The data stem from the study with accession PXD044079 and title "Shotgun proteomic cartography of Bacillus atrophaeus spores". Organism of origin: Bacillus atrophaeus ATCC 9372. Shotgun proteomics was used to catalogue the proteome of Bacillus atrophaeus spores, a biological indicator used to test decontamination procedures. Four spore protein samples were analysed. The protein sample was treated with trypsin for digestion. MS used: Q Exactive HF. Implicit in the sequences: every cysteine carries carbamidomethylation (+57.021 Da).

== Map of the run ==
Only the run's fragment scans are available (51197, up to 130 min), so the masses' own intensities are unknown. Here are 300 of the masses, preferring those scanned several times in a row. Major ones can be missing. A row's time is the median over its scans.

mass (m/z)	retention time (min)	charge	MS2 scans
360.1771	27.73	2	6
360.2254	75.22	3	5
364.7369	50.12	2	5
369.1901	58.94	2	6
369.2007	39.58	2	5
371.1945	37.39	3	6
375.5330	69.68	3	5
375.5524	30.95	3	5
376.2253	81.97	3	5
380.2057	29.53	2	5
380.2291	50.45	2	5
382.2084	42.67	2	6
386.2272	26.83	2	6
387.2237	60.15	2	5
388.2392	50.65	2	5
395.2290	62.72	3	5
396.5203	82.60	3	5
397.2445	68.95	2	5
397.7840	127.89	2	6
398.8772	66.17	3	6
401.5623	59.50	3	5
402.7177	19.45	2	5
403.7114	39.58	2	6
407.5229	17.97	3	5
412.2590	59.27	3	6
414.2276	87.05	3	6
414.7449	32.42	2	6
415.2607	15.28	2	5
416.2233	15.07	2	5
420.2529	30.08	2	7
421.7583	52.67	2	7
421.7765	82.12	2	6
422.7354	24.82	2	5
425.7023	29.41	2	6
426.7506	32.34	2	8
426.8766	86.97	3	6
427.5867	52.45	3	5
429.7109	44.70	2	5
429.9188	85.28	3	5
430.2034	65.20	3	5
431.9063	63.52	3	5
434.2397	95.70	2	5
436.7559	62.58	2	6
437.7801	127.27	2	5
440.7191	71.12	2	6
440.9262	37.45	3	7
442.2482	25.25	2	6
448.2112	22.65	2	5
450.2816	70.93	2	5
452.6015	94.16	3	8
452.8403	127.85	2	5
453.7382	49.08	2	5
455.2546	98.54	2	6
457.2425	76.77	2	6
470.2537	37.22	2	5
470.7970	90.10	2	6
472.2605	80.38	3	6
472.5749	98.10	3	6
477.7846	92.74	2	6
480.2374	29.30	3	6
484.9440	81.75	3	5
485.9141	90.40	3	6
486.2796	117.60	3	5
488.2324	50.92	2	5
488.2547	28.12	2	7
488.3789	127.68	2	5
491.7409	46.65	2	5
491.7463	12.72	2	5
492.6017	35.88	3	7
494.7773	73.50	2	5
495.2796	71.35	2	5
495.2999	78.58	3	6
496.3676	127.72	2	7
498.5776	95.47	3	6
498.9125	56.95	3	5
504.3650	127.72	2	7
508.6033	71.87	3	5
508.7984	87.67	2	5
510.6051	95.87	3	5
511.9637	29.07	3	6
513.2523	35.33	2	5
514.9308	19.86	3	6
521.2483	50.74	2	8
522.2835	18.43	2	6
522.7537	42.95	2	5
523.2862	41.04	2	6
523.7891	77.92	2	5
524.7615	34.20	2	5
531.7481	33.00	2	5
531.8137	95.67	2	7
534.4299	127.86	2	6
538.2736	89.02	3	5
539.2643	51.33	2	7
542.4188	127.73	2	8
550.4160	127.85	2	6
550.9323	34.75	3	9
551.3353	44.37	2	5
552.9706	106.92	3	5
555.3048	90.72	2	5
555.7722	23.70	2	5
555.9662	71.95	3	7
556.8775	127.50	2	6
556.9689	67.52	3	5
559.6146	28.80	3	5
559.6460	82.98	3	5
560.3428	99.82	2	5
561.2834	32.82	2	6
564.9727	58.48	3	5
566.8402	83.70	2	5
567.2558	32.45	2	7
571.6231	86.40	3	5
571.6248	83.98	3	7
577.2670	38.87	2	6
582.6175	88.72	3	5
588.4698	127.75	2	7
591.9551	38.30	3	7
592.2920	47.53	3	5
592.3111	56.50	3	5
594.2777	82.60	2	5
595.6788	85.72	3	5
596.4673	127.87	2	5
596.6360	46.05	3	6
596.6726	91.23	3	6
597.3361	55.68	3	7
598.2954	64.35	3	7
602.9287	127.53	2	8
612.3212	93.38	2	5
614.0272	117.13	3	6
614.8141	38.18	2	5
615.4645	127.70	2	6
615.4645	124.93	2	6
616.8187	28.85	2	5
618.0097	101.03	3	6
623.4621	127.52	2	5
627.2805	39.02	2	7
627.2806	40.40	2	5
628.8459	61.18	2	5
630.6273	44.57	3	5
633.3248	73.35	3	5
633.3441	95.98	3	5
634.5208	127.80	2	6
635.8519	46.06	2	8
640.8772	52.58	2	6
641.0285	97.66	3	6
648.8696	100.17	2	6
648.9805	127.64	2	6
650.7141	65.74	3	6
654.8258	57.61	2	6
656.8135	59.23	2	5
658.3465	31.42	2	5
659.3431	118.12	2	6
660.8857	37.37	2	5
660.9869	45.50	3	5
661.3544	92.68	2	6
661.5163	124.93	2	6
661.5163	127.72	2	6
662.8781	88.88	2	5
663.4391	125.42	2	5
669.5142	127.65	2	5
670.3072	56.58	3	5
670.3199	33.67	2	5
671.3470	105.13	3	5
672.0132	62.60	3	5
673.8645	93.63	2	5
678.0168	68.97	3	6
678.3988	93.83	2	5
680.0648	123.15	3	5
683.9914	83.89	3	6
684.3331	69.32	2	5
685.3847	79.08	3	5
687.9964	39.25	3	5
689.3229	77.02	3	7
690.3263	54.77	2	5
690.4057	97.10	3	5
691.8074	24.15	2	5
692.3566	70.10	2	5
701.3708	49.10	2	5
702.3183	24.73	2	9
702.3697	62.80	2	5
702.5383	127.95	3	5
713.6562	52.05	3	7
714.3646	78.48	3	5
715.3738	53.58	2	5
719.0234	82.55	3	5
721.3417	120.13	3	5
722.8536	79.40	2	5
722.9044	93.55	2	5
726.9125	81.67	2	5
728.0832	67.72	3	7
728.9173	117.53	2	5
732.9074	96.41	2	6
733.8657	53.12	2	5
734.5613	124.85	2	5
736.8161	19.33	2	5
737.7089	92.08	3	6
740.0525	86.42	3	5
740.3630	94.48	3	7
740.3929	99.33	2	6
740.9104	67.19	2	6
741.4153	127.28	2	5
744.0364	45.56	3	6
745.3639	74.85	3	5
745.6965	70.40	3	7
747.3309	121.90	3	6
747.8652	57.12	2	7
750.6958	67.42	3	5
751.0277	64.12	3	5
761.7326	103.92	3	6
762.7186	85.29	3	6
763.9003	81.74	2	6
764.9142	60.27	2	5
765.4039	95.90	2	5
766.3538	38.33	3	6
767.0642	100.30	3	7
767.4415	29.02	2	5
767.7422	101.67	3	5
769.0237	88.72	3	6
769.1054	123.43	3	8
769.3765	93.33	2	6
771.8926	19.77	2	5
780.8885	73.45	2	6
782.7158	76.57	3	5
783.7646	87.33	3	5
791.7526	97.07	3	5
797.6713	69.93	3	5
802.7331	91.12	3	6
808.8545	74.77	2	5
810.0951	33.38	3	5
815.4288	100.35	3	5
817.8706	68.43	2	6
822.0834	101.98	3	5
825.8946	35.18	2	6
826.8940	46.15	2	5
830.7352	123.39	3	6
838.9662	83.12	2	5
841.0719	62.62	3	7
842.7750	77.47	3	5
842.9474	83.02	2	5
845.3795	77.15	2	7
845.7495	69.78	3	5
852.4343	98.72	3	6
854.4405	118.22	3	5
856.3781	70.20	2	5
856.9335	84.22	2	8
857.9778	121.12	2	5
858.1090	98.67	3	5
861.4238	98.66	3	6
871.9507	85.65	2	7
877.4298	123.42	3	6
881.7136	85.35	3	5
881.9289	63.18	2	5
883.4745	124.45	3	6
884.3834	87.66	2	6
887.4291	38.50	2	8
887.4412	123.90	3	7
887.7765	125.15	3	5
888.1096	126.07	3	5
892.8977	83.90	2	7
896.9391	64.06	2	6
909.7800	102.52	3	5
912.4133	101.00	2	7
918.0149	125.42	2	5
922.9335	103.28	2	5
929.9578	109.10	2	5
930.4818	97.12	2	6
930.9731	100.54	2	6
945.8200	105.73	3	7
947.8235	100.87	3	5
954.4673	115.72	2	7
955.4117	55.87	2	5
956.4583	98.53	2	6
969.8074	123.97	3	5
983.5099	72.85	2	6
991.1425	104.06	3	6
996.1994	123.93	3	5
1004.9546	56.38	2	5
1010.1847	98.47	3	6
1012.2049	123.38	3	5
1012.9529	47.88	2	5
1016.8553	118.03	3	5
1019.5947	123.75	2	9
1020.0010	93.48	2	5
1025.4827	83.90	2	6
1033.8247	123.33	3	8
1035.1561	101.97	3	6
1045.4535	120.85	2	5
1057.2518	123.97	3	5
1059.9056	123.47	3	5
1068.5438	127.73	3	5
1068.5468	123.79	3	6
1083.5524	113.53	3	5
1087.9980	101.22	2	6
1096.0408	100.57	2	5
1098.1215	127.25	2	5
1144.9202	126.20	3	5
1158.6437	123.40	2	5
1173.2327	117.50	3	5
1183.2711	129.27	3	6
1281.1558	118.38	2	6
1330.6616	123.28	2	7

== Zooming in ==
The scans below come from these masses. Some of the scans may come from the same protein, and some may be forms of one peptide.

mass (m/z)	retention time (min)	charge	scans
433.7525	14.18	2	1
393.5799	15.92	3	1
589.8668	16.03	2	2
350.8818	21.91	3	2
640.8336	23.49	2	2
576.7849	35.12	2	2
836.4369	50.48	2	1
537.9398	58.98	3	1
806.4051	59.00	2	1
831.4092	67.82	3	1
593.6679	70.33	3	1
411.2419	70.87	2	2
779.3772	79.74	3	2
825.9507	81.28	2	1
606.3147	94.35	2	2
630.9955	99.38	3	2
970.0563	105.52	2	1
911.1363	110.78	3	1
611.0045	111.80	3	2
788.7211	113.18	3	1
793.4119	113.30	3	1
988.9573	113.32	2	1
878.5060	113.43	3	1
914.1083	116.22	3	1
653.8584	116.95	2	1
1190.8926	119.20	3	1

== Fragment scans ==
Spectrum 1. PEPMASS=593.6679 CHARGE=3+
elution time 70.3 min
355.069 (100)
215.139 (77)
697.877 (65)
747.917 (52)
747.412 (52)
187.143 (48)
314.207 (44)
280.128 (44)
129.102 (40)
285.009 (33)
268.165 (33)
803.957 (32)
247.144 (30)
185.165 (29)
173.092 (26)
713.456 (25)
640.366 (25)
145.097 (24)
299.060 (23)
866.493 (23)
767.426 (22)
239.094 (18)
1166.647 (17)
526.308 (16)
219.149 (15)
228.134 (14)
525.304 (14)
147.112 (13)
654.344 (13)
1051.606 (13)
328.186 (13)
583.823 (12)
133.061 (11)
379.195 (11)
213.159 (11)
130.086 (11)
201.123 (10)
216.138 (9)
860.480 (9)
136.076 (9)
Assignment: ATLVDIDGKVIEYSKK
Posterior probability: 99%
Peak annotations: 147.112 (y1); 525.304 (y4); 654.344 (y5); 767.426 (y6); 866.493 (y7); 1051.606 (y9); 526.308 (y9²⁺); 1166.647 (y10); 583.823 (y10²⁺); 640.366 (y11²⁺); 697.877 (y12²⁺); 747.412 (y13²⁺); 803.957 (y14²⁺); 173.092 (b2); 129.102 (y1-H2O); 130.086 (y1-NH3); 268.165 (b3-H2O); 145.097 (a2); 314.207 (int TLV); 328.186 (int LVD); 379.195 (int YSK); 136.076 (Imm-Y); 747.917 (y13²⁺ 13C)

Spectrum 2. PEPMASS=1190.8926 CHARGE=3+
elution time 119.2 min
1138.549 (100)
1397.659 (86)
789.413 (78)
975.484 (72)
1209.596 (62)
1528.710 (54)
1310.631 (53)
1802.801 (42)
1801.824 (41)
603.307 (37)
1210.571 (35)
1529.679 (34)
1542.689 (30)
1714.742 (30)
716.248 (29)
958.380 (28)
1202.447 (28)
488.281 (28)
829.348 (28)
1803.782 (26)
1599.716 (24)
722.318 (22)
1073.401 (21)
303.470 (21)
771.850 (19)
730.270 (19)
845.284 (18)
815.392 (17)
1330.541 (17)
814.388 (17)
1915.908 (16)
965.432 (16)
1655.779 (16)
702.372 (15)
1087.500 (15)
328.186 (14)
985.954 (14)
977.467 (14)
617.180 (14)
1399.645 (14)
Assignment: IPDDCEVEDEKLVLLSDAMSTAYWSVDNAGVK picked at isotope +1
Posterior probability: 99%
Peak annotations: 488.281 (y5); 603.307 (y6); 702.372 (y7); 789.413 (y8); 975.484 (y9); 1138.549 (y10); 1209.596 (y11); 1310.631 (y12); 1397.659 (y13); 1528.710 (y14); 1599.716 (y15); 1714.742 (y16); 1801.824 (y17); 730.270 (b6); 829.348 (b7); 958.380 (b8); 1073.401 (b9); 1202.447 (b10); 1330.541 (b11); 722.318 (b12²⁺); 1542.689 (b13); 771.850 (b13²⁺); 1655.779 (b14); 985.954 (b17²⁺); 977.467 (b17-NH3²⁺); 617.180 (int PDDCE); 716.248 (int PDDCEV)

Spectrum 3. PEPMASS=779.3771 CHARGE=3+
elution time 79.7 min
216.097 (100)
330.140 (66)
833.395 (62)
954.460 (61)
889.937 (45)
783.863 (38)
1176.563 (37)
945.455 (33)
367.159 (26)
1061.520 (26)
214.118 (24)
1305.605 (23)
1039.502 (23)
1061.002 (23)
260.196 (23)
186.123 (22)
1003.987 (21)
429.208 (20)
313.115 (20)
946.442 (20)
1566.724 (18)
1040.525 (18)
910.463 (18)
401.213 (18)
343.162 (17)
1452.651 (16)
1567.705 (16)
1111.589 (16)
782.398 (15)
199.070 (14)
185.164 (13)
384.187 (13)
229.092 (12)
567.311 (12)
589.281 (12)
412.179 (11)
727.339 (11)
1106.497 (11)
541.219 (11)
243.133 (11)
Assignment: TNNVEIVNFEHEQNTGSYLK
Posterior probability: 99%
Peak annotations: 260.196 (y2); 567.311 (y5); 782.398 (y7); 910.463 (y8); 1039.502 (y9); 1176.563 (y10); 1305.605 (y11); 1566.724 (y13); 783.863 (y13²⁺); 833.395 (y14²⁺); 889.937 (y15²⁺); 954.460 (y16²⁺); 1003.987 (y17²⁺); 1061.002 (y18²⁺); 216.097 (b2); 330.140 (b3); 429.208 (b4); 945.455 (y16-H2O²⁺); 199.070 (b2-NH3); 313.115 (b3-NH3); 412.179 (b4-NH3); 541.219 (b5-NH3); 401.213 (a4); 186.123 (int NV-CO); 214.118 (int NV); 229.092 (int NN); 243.133 (int EI); 343.162 (int NVE)

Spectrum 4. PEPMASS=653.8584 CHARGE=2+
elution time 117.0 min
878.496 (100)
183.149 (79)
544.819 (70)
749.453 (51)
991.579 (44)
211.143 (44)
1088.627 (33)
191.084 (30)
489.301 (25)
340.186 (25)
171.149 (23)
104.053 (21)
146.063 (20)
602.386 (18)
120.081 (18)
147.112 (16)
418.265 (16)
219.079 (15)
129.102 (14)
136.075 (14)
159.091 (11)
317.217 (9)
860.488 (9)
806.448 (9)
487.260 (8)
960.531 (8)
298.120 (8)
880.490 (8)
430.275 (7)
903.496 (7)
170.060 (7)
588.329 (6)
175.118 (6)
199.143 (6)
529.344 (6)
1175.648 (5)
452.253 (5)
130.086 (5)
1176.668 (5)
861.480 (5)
Assignment: MSPLEFLATGLK
Posterior probability: 99%
Peak annotations: 147.112 (y1); 317.217 (y3); 418.265 (y4); 489.301 (y5); 602.386 (y6); 749.453 (y7); 878.496 (y8); 991.579 (y9); 1088.627 (y10); 544.819 (y10²⁺); 588.329 (y11²⁺); 219.079 (b2); 129.102 (y1-H2O); 130.086 (y1-NH3); 860.488 (y8-H2O); 298.120 (b3-H2O); 191.084 (a2); 183.149 (int PL-CO); 211.143 (int PL); 340.186 (int PLE); 104.053 (Imm-M); 120.081 (Imm-F)

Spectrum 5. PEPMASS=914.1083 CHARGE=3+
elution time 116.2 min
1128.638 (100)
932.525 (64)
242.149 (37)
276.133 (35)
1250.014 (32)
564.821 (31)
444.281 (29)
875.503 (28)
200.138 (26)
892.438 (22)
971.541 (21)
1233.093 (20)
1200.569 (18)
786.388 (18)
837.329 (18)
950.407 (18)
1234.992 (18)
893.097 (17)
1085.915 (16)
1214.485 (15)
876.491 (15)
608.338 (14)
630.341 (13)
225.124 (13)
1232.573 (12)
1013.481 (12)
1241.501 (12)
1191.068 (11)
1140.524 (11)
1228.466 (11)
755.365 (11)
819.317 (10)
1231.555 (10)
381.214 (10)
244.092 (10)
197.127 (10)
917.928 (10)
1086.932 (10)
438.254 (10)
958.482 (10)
Assignment: SENEYDVIMVDSTEPVGPAVNLFSK
Posterior probability: 90%
Peak annotations: 381.214 (y3); 608.338 (y5); 875.503 (y8); 438.254 (y8²⁺); 932.525 (y9); 1128.638 (y11); 564.821 (y11²⁺); 837.329 (b7); 950.407 (b8); 819.317 (b7-H2O)

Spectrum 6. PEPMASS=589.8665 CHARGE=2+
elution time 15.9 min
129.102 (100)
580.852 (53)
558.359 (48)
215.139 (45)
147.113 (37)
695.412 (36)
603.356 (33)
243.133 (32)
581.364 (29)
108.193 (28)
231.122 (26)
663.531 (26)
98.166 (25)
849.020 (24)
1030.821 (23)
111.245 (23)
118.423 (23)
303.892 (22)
Assignment: EILKHPSVKK
Posterior probability: 90%
Peak annotations: 147.113 (y1); 558.359 (y5); 695.412 (y6); 243.133 (b2); 129.102 (y1-H2O); 603.356 (b5-H2O); 215.139 (a2); 580.852 (parent-H2O²⁺); 581.364 (parent-NH3²⁺)

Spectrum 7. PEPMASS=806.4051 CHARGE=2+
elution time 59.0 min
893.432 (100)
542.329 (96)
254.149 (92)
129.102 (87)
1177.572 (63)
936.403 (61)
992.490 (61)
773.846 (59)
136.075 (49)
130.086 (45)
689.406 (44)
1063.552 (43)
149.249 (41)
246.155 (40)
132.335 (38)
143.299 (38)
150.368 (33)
Assignment: ASIYNAVTLKDCEK
Posterior probability: 90%
Peak annotations: 893.432 (y7); 992.490 (y8); 1063.552 (y9); 1177.572 (y10); 129.102 (y1-H2O); 130.086 (y1-NH3); 254.149 (b3-H2O); 136.075 (Imm-Y)

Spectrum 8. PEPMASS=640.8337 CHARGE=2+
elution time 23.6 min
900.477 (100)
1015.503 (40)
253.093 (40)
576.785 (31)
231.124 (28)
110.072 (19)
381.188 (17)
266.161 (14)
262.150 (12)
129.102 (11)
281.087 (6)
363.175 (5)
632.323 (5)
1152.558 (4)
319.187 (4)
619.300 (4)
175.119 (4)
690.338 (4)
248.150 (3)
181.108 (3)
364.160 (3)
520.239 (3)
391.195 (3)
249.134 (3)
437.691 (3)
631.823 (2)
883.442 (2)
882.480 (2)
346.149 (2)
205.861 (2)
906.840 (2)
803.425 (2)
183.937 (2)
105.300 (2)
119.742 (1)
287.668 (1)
Assignment: KHDPLAVEESR
Posterior probability: 99%
Peak annotations: 175.119 (y1); 262.150 (y2); 391.195 (y3); 520.239 (y4); 619.300 (y5); 690.338 (y6); 803.425 (y7); 900.477 (y8); 1015.503 (y9); 1152.558 (y10); 576.785 (y10²⁺); 266.161 (b2); 381.188 (b3); 883.442 (y8-NH3); 248.150 (b2-H2O); 249.134 (b2-NH3); 363.175 (b3-H2O); 364.160 (b3-NH3); 631.823 (parent-H2O²⁺); 632.323 (parent-NH3²⁺); 253.093 (int HD); 110.072 (Imm-H)

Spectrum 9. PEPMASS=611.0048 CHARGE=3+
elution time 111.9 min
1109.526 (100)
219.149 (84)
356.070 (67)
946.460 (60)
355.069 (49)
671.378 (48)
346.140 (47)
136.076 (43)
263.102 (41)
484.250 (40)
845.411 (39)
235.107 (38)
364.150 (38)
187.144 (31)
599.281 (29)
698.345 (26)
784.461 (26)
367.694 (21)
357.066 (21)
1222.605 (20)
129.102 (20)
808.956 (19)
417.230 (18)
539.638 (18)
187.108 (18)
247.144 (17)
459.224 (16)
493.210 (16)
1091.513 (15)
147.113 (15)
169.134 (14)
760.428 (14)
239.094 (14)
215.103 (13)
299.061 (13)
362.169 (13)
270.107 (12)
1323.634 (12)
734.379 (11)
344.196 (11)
Assignment: VDPGDIITHVLPLDQAK
Posterior probability: 90%
Peak annotations: 147.113 (y1); 671.378 (y6); 784.461 (y7); 760.428 (y14²⁺); 808.956 (y15²⁺); 539.638 (y15³⁺); 215.103 (b2); 129.102 (y1-H2O); 187.108 (a2)
Likely co-fragmented peptide: VFDFTIYTFVDHAEK (3+), giving 247.144 (b2); 362.169 (b3); 484.250 (y4); 599.281 (y5); 698.345 (y6); 845.411 (y7); 946.460 (y8); 1109.526 (y9); 1222.605 (y10)

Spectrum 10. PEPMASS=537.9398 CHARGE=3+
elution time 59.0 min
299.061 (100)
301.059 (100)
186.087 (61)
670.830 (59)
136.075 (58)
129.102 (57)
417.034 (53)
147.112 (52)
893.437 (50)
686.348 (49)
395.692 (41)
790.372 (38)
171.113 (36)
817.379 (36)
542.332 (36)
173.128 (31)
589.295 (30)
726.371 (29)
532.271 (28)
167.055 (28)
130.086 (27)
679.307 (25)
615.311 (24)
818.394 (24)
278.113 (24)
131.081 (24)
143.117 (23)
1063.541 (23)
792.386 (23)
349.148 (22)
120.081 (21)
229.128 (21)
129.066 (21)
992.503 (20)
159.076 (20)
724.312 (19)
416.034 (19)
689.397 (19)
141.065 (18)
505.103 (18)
The same neutral mass as scan 7, in a different charge state and at about the same time. Recurring here: that scan's y7, y8 and y9.
Assignment: ASIYNAVTLKDCEK
Posterior probability: 99%
Peak annotations: 147.112 (y1); 679.307 (y5); 792.386 (y6); 893.437 (y7); 992.503 (y8); 1063.541 (y9); 532.271 (y9²⁺); 589.295 (y10²⁺); 670.830 (y11²⁺); 159.076 (b2); 129.102 (y1-H2O); 130.086 (y1-NH3); 141.065 (b2-H2O); 131.081 (a2); 349.148 (int YNA); 136.075 (Imm-Y)

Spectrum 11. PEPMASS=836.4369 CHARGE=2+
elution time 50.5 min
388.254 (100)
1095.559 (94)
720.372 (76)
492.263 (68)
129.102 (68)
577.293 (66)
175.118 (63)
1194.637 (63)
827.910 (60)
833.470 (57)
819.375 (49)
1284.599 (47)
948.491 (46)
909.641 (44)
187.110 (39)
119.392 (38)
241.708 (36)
Assignment: KGYEVFDTKTDGAIK
Posterior probability: 90%
Peak annotations: 388.254 (y4); 833.470 (y8); 948.491 (y9); 1095.559 (y10); 1194.637 (y11); 577.293 (b5); 1284.599 (b11); 129.102 (y1-H2O); 827.910 (parent-NH3²⁺)

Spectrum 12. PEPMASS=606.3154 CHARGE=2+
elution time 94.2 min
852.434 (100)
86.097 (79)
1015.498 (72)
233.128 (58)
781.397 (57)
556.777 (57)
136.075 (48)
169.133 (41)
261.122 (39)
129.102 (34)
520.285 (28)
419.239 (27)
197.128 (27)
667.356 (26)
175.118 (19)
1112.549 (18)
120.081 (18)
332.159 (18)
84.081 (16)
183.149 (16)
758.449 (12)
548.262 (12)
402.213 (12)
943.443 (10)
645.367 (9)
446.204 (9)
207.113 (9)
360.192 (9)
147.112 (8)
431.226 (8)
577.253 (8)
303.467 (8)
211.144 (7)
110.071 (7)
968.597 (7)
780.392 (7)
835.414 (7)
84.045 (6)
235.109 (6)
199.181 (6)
Assignment: VPYANFTPFR
Posterior probability: 99%
Peak annotations: 175.118 (y1); 419.239 (y3); 520.285 (y4); 667.356 (y5); 781.397 (y6); 852.434 (y7); 1015.498 (y8); 1112.549 (y9); 556.777 (y9²⁺); 197.128 (b2); 360.192 (b3); 431.226 (b4); 402.213 (y3-NH3); 835.414 (y7-NH3); 548.262 (y9-NH3²⁺); 169.133 (a2); 207.113 (int YA-CO); 233.128 (int PY-CO); 235.109 (int YA); 261.122 (int PY); 332.159 (int PYA); 446.204 (int PYAN); 120.081 (Imm-F); 136.075 (Imm-Y)

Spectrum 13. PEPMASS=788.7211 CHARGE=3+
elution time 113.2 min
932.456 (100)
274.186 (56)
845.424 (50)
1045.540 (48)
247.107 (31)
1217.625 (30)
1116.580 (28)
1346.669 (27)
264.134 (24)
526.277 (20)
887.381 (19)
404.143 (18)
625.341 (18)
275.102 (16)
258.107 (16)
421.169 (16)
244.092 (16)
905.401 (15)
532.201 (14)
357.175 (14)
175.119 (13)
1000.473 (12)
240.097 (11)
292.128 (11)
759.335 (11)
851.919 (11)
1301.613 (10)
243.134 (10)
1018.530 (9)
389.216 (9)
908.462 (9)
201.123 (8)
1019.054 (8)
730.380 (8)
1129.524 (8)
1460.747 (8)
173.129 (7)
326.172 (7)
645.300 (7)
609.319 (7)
Assignment: QYEQIDGAIETAISGYVHDVR
Posterior probability: 99%
Peak annotations: 175.119 (y1); 274.186 (y2); 389.216 (y3); 526.277 (y4); 625.341 (y5); 845.424 (y7); 932.456 (y8); 1045.540 (y9); 1116.580 (y10); 1217.625 (y11); 609.319 (y11²⁺); 1346.669 (y12); 730.380 (y13²⁺); 851.919 (y16²⁺); 908.462 (y17²⁺); 292.128 (b2); 421.169 (b3); 905.401 (b8); 275.102 (b2-NH3); 404.143 (b3-NH3); 532.201 (b4-NH3); 759.335 (b6-H2O); 887.381 (b8-H2O); 1000.473 (b9-H2O); 1129.524 (b10-H2O); 1301.613 (b12-H2O); 264.134 (a2); 173.129 (int IS-CO); 201.123 (int IS); 240.097 (int EQ-H2O); 243.134 (int IE); 244.092 (int DGA); 258.107 (int EQ); 357.175 (int QID)

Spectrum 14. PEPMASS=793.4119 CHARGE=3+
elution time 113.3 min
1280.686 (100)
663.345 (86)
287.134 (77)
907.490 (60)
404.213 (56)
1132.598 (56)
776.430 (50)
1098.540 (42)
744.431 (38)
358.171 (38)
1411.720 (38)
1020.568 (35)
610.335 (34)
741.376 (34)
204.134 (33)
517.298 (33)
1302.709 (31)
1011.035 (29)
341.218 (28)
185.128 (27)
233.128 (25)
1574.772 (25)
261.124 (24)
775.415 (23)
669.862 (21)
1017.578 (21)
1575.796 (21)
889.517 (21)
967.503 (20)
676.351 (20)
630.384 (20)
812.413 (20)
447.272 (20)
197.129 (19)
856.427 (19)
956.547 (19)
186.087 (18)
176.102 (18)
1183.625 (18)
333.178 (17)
Assignment: TGQAPVIHYMPYLYNLIAEGK
Posterior probability: 99%
Peak annotations: 204.134 (y2); 333.178 (y3); 404.213 (y4); 517.298 (y5); 630.384 (y6); 744.431 (y7); 907.490 (y8); 1020.568 (y9); 1183.625 (y10); 1280.686 (y11); 1411.720 (y12); 1574.772 (y13); 856.427 (y14²⁺); 1011.035 (y17²⁺); 287.134 (b3); 358.171 (b4); 967.503 (b9); 1098.540 (b10); 185.128 (int IA); 186.087 (int GQ); 197.129 (int PV); 233.128 (int PY-CO); 261.124 (int PY); 341.218 (int NLI); 447.272 (int PVIH); 610.335 (int PVIHY); 741.376 (int PVIHYM)

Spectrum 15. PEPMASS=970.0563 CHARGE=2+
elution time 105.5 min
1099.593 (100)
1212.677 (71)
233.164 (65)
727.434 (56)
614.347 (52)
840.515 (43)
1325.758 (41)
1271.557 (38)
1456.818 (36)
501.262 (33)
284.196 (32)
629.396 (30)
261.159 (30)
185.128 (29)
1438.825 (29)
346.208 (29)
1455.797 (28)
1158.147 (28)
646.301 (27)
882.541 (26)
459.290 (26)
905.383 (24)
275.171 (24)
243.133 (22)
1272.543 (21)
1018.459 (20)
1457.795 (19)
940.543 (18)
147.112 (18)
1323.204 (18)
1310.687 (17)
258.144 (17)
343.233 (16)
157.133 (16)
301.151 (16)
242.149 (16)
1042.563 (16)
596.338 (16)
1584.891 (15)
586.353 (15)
Assignment: KGDTVIILGCGPVGLLAQK
Posterior probability: 99%
Peak annotations: 147.112 (y1); 275.171 (y2); 346.208 (y3); 459.290 (y4); 629.396 (y6); 882.541 (y9); 1042.563 (y10); 1099.593 (y11); 1212.677 (y12); 1325.758 (y13); 1438.825 (y14); 301.151 (b3); 501.262 (b5); 614.347 (b6); 727.434 (b7); 840.515 (b8); 258.144 (y2-NH3); 596.338 (b6-H2O); 586.353 (a6); 157.133 (int LA-CO); 185.128 (int LA); 284.196 (int ILG)

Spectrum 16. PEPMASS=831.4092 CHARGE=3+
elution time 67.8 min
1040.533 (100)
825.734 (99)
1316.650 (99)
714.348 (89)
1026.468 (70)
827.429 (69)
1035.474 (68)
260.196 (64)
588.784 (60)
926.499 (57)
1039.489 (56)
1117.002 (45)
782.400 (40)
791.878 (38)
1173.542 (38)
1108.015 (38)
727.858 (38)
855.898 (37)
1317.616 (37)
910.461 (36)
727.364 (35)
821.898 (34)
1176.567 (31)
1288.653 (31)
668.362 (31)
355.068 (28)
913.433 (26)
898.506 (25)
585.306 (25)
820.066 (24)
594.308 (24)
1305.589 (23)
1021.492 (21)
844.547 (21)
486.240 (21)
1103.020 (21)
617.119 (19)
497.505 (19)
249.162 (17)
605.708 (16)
Compared with scan 3, this peptide measures about 156.10 Da heavier. The peaks in common include that scan's y2, y7, y8, y9, y10 and y11. Moved by the same mass: scan 3's b3 to 486.240 (b4 here), b4 to 585.306 (b5 here).
Assignment: RTNNVEIVNFEHEQNTGSYLK
Posterior probability: 99%
Peak annotations: 260.196 (y2); 668.362 (y6); 782.400 (y7); 910.461 (y8); 1039.489 (y9); 1176.567 (y10); 588.784 (y10²⁺); 1305.589 (y11); 486.240 (b4); 585.306 (b5); 714.348 (b6); 827.429 (b7); 926.499 (b8); 1040.533 (b9); 594.308 (b10²⁺); 1316.650 (b11); 727.364 (b12²⁺); 791.878 (b13²⁺); 855.898 (b14²⁺); 1035.474 (b18²⁺); 1117.002 (b19²⁺); 1173.542 (b20²⁺); 1021.492 (y9-H2O); 1026.468 (b18-H2O²⁺); 1108.015 (b19-H2O²⁺); 898.506 (a8); 1288.653 (a11); 825.734 (parent-NH3³⁺)

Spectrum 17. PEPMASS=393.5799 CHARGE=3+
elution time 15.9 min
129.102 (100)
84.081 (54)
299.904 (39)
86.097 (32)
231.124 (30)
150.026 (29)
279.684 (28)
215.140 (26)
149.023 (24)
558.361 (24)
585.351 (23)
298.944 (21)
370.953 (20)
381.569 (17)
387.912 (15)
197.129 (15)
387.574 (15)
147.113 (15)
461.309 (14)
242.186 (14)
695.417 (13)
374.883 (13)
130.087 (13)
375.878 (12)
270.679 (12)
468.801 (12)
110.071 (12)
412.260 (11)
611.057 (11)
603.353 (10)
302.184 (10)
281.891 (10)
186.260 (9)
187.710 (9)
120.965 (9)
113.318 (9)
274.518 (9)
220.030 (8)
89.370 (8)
Same neutral mass as scan 6, in a different charge state and at about the same time. Recurring here: scan 6's y1, y5 and y6.
Assignment: EILKHPSVKK
Posterior probability: 99%
Peak annotations: 147.113 (y1); 461.309 (y4); 558.361 (y5); 279.684 (y5²⁺); 695.417 (y6); 412.260 (y7²⁺); 468.801 (y8²⁺); 129.102 (y1-H2O); 130.087 (y1-NH3); 270.679 (y5-H2O²⁺); 603.353 (b5-H2O); 302.184 (b5-H2O²⁺); 215.140 (a2); 387.574 (parent-H2O³⁺); 84.081 (Imm-K-NH3); 86.097 (Imm-L/I); 110.071 (Imm-H); 387.912 (parent-H2O³⁺ 13C)

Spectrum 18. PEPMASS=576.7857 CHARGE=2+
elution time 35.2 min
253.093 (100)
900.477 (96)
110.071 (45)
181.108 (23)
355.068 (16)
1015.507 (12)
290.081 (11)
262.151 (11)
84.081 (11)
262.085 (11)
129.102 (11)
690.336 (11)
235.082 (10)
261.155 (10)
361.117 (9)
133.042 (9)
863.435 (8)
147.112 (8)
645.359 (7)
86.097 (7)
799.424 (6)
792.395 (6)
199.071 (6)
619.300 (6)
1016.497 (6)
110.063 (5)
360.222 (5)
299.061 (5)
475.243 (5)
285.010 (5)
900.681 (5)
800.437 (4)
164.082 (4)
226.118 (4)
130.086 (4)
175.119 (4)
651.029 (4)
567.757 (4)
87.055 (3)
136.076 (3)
Against scan 8, this peptide measures about 128.10 Da lighter. Recurring here: scan 8's y1, y2, y5, y6, y8 and y9. Moved by the same mass: scan 8's b3 to 253.093 (b2 here).
Assignment: HDPLAVEESR
Posterior probability: 99%
Peak annotations: 175.119 (y1); 262.151 (y2); 619.300 (y5); 690.336 (y6); 900.477 (y8); 1015.507 (y9); 253.093 (b2); 235.082 (b2-H2O); 86.097 (Imm-L/I); 110.071 (Imm-H)

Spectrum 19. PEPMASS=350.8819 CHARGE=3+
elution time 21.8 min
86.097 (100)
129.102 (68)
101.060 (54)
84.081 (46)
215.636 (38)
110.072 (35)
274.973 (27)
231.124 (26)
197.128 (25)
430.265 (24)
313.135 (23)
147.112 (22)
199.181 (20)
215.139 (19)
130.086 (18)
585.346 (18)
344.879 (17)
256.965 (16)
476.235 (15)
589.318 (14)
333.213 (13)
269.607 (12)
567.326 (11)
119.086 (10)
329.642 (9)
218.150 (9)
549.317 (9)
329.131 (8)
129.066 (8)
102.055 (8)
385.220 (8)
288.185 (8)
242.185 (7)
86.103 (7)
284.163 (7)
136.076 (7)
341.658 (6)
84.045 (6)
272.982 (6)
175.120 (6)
Relative to scan 17, the neutral mass is about 128.09 Da lighter. Shared peaks include scan 17's y1. Shifted by that mass, divided by the ion's charge: scan 17's y4 to 333.213 (y3 here), y5 to 430.265 (y4 here), y5²⁺ to 215.636 (y4²⁺ here), y6 to 567.326 (y5 here).
Assignment: EILKHPSVK
Posterior probability: 99%
Peak annotations: 147.112 (y1); 333.213 (y3); 430.265 (y4); 215.636 (y4²⁺); 567.326 (y5); 284.163 (y5²⁺); 129.102 (y1-H2O); 130.086 (y1-NH3); 549.317 (y5-H2O); 102.055 (a1); 215.139 (a2); 344.879 (parent-H2O³⁺); 242.185 (int LK); 84.045 (Imm-E-H2O); 84.081 (Imm-K-NH3); 86.097 (Imm-L/I); 110.072 (Imm-H)

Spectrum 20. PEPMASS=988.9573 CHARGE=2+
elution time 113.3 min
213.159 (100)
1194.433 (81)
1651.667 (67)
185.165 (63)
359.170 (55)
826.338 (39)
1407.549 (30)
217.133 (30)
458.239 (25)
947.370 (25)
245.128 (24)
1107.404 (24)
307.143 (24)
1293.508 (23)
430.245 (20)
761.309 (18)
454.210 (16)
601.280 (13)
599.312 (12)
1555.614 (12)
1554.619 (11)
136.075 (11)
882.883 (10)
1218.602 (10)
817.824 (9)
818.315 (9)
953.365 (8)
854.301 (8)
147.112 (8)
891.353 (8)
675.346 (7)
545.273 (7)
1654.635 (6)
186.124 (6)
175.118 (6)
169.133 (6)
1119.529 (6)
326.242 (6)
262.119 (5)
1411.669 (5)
Assignment: VIIPFNVSCGECFFCK
Posterior probability: 99%
Peak annotations: 147.112 (y1); 307.143 (y2); 454.210 (y3); 601.280 (y4); 761.309 (y5); 947.370 (y7); 1107.404 (y8); 1194.433 (y9); 1293.508 (y10); 1407.549 (y11); 1554.619 (y12); 1651.667 (y13); 826.338 (y13²⁺); 882.883 (y14²⁺); 213.159 (b2); 326.242 (b3); 817.824 (y13-NH3²⁺); 185.165 (a2); 217.133 (int PF-CO); 245.128 (int PF); 262.119 (int FN); 359.170 (int PFN); 458.239 (int PFNV); 545.273 (int PFNVS); 1555.614 (y12 13C)

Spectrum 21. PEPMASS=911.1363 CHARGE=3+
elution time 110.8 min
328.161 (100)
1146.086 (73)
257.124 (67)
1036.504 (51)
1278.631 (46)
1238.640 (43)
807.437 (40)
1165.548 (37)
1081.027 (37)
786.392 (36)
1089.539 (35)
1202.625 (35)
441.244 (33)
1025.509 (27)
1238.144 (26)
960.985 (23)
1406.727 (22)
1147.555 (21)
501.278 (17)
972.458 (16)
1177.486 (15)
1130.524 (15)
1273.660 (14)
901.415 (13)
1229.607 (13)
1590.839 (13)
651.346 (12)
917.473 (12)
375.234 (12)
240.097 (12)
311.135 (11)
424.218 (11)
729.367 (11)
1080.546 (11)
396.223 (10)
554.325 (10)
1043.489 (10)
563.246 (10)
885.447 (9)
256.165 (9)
Assignment: NAAAIIQESGADALKLEGGDGVFESIR
Posterior probability: 99%
Peak annotations: 375.234 (y3); 651.346 (y5); 807.437 (y7); 1036.504 (y10); 1165.548 (y11); 1278.631 (y12); 1406.727 (y13); 1590.839 (y15); 917.473 (y18²⁺); 960.985 (y19²⁺); 1025.509 (y20²⁺); 1089.539 (y21²⁺); 1146.086 (y22²⁺); 1202.625 (y23²⁺); 1238.144 (y24²⁺); 1273.660 (y25²⁺); 257.124 (b3); 328.161 (b4); 441.244 (b5); 554.325 (b6); 1080.546 (y21-H2O²⁺); 1081.027 (y21-NH3²⁺); 240.097 (b3-NH3); 311.135 (b4-NH3); 424.218 (b5-NH3); 256.165 (int AAI); 1238.640 (y24²⁺ 13C)

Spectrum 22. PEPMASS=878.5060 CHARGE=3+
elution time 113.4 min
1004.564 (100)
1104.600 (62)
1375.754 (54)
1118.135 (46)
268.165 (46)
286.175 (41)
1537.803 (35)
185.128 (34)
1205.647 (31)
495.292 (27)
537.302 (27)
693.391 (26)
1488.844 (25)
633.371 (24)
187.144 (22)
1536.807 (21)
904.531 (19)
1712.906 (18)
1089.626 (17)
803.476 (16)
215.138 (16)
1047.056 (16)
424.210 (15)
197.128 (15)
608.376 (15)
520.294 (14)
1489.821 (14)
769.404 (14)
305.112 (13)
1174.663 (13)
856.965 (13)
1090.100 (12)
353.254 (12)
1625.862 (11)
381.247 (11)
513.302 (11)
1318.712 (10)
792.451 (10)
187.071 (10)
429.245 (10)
Assignment: ALTLGGIPVVSHLGLTPQSVGVLGGYK
Posterior probability: 99%
Peak annotations: 537.302 (y5); 693.391 (y7); 792.451 (y8); 1104.600 (y11); 1205.647 (y12); 1318.712 (y13); 1375.754 (y14); 1488.844 (y15); 1712.906 (y17); 856.965 (y17²⁺); 1004.564 (y20²⁺); 1089.626 (y22²⁺); 1118.135 (y23²⁺); 1174.663 (y24²⁺); 185.128 (b2); 286.175 (b3); 513.302 (b6); 268.165 (b3-H2O); 381.247 (b4-H2O); 495.292 (b6-H2O); 608.376 (b7-H2O); 187.144 (int LT-CO); 197.128 (int PV); 215.138 (int LT); 633.371 (int PVVSHL)

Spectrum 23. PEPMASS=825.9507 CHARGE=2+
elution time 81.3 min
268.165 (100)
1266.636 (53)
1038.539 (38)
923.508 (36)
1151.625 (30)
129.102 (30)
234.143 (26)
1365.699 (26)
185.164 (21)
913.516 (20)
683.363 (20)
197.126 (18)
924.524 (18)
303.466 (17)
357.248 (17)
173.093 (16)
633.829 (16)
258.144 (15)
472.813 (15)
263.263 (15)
Relative to scan 1, this peptide measures about 128.10 Da lighter. The peaks in common include scan 1's b2. Moved by the same mass, divided by the ion's charge: that scan's y9 to 923.508 (y8 here), y10 to 1038.539 (y9 here), y12²⁺ to 633.829 (y11²⁺ here), y13²⁺ to 683.363 (y12²⁺ here).
Assignment: ATLVDIDGKVIEYSK
Posterior probability: 99%
Peak annotations: 234.143 (y2); 923.508 (y8); 1038.539 (y9); 1151.625 (y10); 1266.636 (y11); 633.829 (y11²⁺); 1365.699 (y12); 683.363 (y12²⁺); 173.093 (b2); 129.102 (y1-H2O); 268.165 (b3-H2O)

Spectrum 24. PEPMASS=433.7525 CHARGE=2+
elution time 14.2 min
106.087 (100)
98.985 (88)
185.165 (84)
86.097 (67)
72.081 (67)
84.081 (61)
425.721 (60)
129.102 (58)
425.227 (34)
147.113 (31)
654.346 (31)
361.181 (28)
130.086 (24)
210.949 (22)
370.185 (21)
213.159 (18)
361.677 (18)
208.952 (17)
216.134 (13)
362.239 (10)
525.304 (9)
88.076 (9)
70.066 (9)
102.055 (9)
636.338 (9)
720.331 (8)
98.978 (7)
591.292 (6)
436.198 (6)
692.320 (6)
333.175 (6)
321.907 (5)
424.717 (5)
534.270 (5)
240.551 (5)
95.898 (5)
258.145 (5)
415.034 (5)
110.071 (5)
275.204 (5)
Relative to scan 1, the neutral mass is about 912.49 Da lighter. Recurring here: that scan's y1, y4 and y5.
Assignment: VIEYSKK
Posterior probability: 99%
Peak annotations: 147.113 (y1); 275.204 (y2); 362.239 (y3); 525.304 (y4); 654.346 (y5); 213.159 (b2); 129.102 (y1-H2O); 130.086 (y1-NH3); 636.338 (y5-H2O); 185.165 (a2); 72.081 (Imm-V); 84.081 (Imm-K-NH3); 86.097 (Imm-L/I); 102.055 (Imm-E)

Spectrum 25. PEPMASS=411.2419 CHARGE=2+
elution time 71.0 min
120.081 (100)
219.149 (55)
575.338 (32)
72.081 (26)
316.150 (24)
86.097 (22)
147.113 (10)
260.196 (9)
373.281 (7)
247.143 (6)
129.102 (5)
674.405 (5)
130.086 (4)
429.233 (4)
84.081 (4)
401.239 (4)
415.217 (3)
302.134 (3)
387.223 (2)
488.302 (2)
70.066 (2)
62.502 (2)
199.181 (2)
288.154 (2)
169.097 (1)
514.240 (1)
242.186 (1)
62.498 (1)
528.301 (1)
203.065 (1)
Assignment: FVSDLIK
Posterior probability: 99%
Peak annotations: 147.113 (y1); 260.196 (y2); 373.281 (y3); 488.302 (y4); 575.338 (y5); 674.405 (y6); 247.143 (b2); 129.102 (y1-H2O); 130.086 (y1-NH3); 242.186 (y2-H2O); 219.149 (a2); 203.065 (int SD); 302.134 (int VSD); 316.150 (int SDL); 415.217 (int VSDL); 429.233 (int SDLI); 72.081 (Imm-V); 84.081 (Imm-K-NH3); 86.097 (Imm-L/I); 120.081 (Imm-F)

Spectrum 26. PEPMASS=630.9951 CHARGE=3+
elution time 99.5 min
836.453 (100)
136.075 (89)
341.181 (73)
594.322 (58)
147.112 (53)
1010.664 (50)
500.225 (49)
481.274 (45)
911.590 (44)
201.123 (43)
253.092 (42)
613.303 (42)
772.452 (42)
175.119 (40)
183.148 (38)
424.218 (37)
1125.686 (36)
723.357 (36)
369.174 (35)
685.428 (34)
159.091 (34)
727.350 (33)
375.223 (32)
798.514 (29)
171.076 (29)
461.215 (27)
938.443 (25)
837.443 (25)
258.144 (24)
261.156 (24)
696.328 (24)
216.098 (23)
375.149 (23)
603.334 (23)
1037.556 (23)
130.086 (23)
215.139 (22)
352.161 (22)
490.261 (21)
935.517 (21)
Assignment: HSFQLNQTVLEGLYGGK
Posterior probability: 99%
Peak annotations: 147.112 (y1); 261.156 (y3); 424.218 (y4); 594.322 (y6); 723.357 (y7); 836.453 (y8); 935.517 (y9); 500.225 (b4); 613.303 (b5); 727.350 (b6); 130.086 (y1-NH3); 938.443 (b8-H2O); 136.075 (Imm-Y)

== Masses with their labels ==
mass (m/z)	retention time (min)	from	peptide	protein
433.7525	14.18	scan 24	VIEYSKK	speE
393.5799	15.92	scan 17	EILKHPSVKK	speE
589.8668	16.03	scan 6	EILKHPSVKK	speE
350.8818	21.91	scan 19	EILKHPSVK	speE
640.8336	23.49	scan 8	KHDPLAVEESR	speE
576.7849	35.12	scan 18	HDPLAVEESR	speE
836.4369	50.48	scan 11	KGYEVFDTKTDGAIK	Probable NAD alcohol dehydrogenase (A0ABN3Z5W8)
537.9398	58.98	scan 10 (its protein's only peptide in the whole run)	ASIYNAVTLKDCEK	serC (rests on one peptide)
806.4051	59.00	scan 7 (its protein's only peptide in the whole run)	ASIYNAVTLKDCEK	serC (rests on one peptide)
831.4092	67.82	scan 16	RTNNVEIVNFEHEQNTGSYLK	Probable NAD alcohol dehydrogenase (A0ABN3Z5W8)
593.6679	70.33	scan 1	ATLVDIDGKVIEYSKK	speE
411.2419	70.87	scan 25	FVSDLIK	speE
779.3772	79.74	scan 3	TNNVEIVNFEHEQNTGSYLK	Probable NAD alcohol dehydrogenase (A0ABN3Z5W8)
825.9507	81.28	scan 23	ATLVDIDGKVIEYSK	speE
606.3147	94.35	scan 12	VPYANFTPFR	Probable NAD alcohol dehydrogenase (A0ABN3Z5W8)
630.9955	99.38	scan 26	HSFQLNQTVLEGLYGGK	panB
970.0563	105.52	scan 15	KGDTVIILGCGPVGLLAQK	Probable NAD alcohol dehydrogenase (A0ABN3Z5W8)
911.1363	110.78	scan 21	NAAAIIQESGADALKLEGGDGVFESIR	panB
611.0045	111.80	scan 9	VDPGDIITHVLPLDQAK	Probable NAD alcohol dehydrogenase (A0ABN3Z5W8)
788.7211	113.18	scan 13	QYEQIDGAIETAISGYVHDVR	panB
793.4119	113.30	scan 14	TGQAPVIHYMPYLYNLIAEGK	Probable NAD alcohol dehydrogenase (A0ABN3Z5W8)
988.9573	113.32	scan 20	VIIPFNVSCGECFFCK	Probable NAD alcohol dehydrogenase (A0ABN3Z5W8)
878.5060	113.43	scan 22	ALTLGGIPVVSHLGLTPQSVGVLGGYK	panB
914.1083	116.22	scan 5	SENEYDVIMVDSTEPVGPAVNLFSK	speE
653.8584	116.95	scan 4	MSPLEFLATGLK	Probable NAD alcohol dehydrogenase (A0ABN3Z5W8)
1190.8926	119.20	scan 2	IPDDCEVEDEKLVLLSDAMSTAYWSVDNAGVK picked at isotope +1	Probable NAD alcohol dehydrogenase (A0ABN3Z5W8)

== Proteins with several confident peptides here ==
- Scans 1, 5, 6, 8, 17, 18, 19, 23, 24 and 25: 9 peptides of Polyamine aminopropyltransferase (speE, A0ABN3ZF21). These scans cover residues 93-118, 146-170, 237-247 and 270-276 of its 276 residues.
- Scans 2, 3, 4, 9, 11, 12, 14, 15, 16 and 20: 10 peptides of Probable NAD alcohol dehydrogenase (BATR1942_01965, A0ABN3Z5W8). These scans cover residues 82-97, 136-196, 221-241, 261-272 and 321-373 of its 378 residues.
- Scans 13, 21, 22 and 26: 4 peptides of 3-methyl-2-oxobutanoate hydroxymethyltransferase (panB, A0ABM5LXV9). These scans cover residues 98-151, 232-252 and 261-277 of its 277 residues.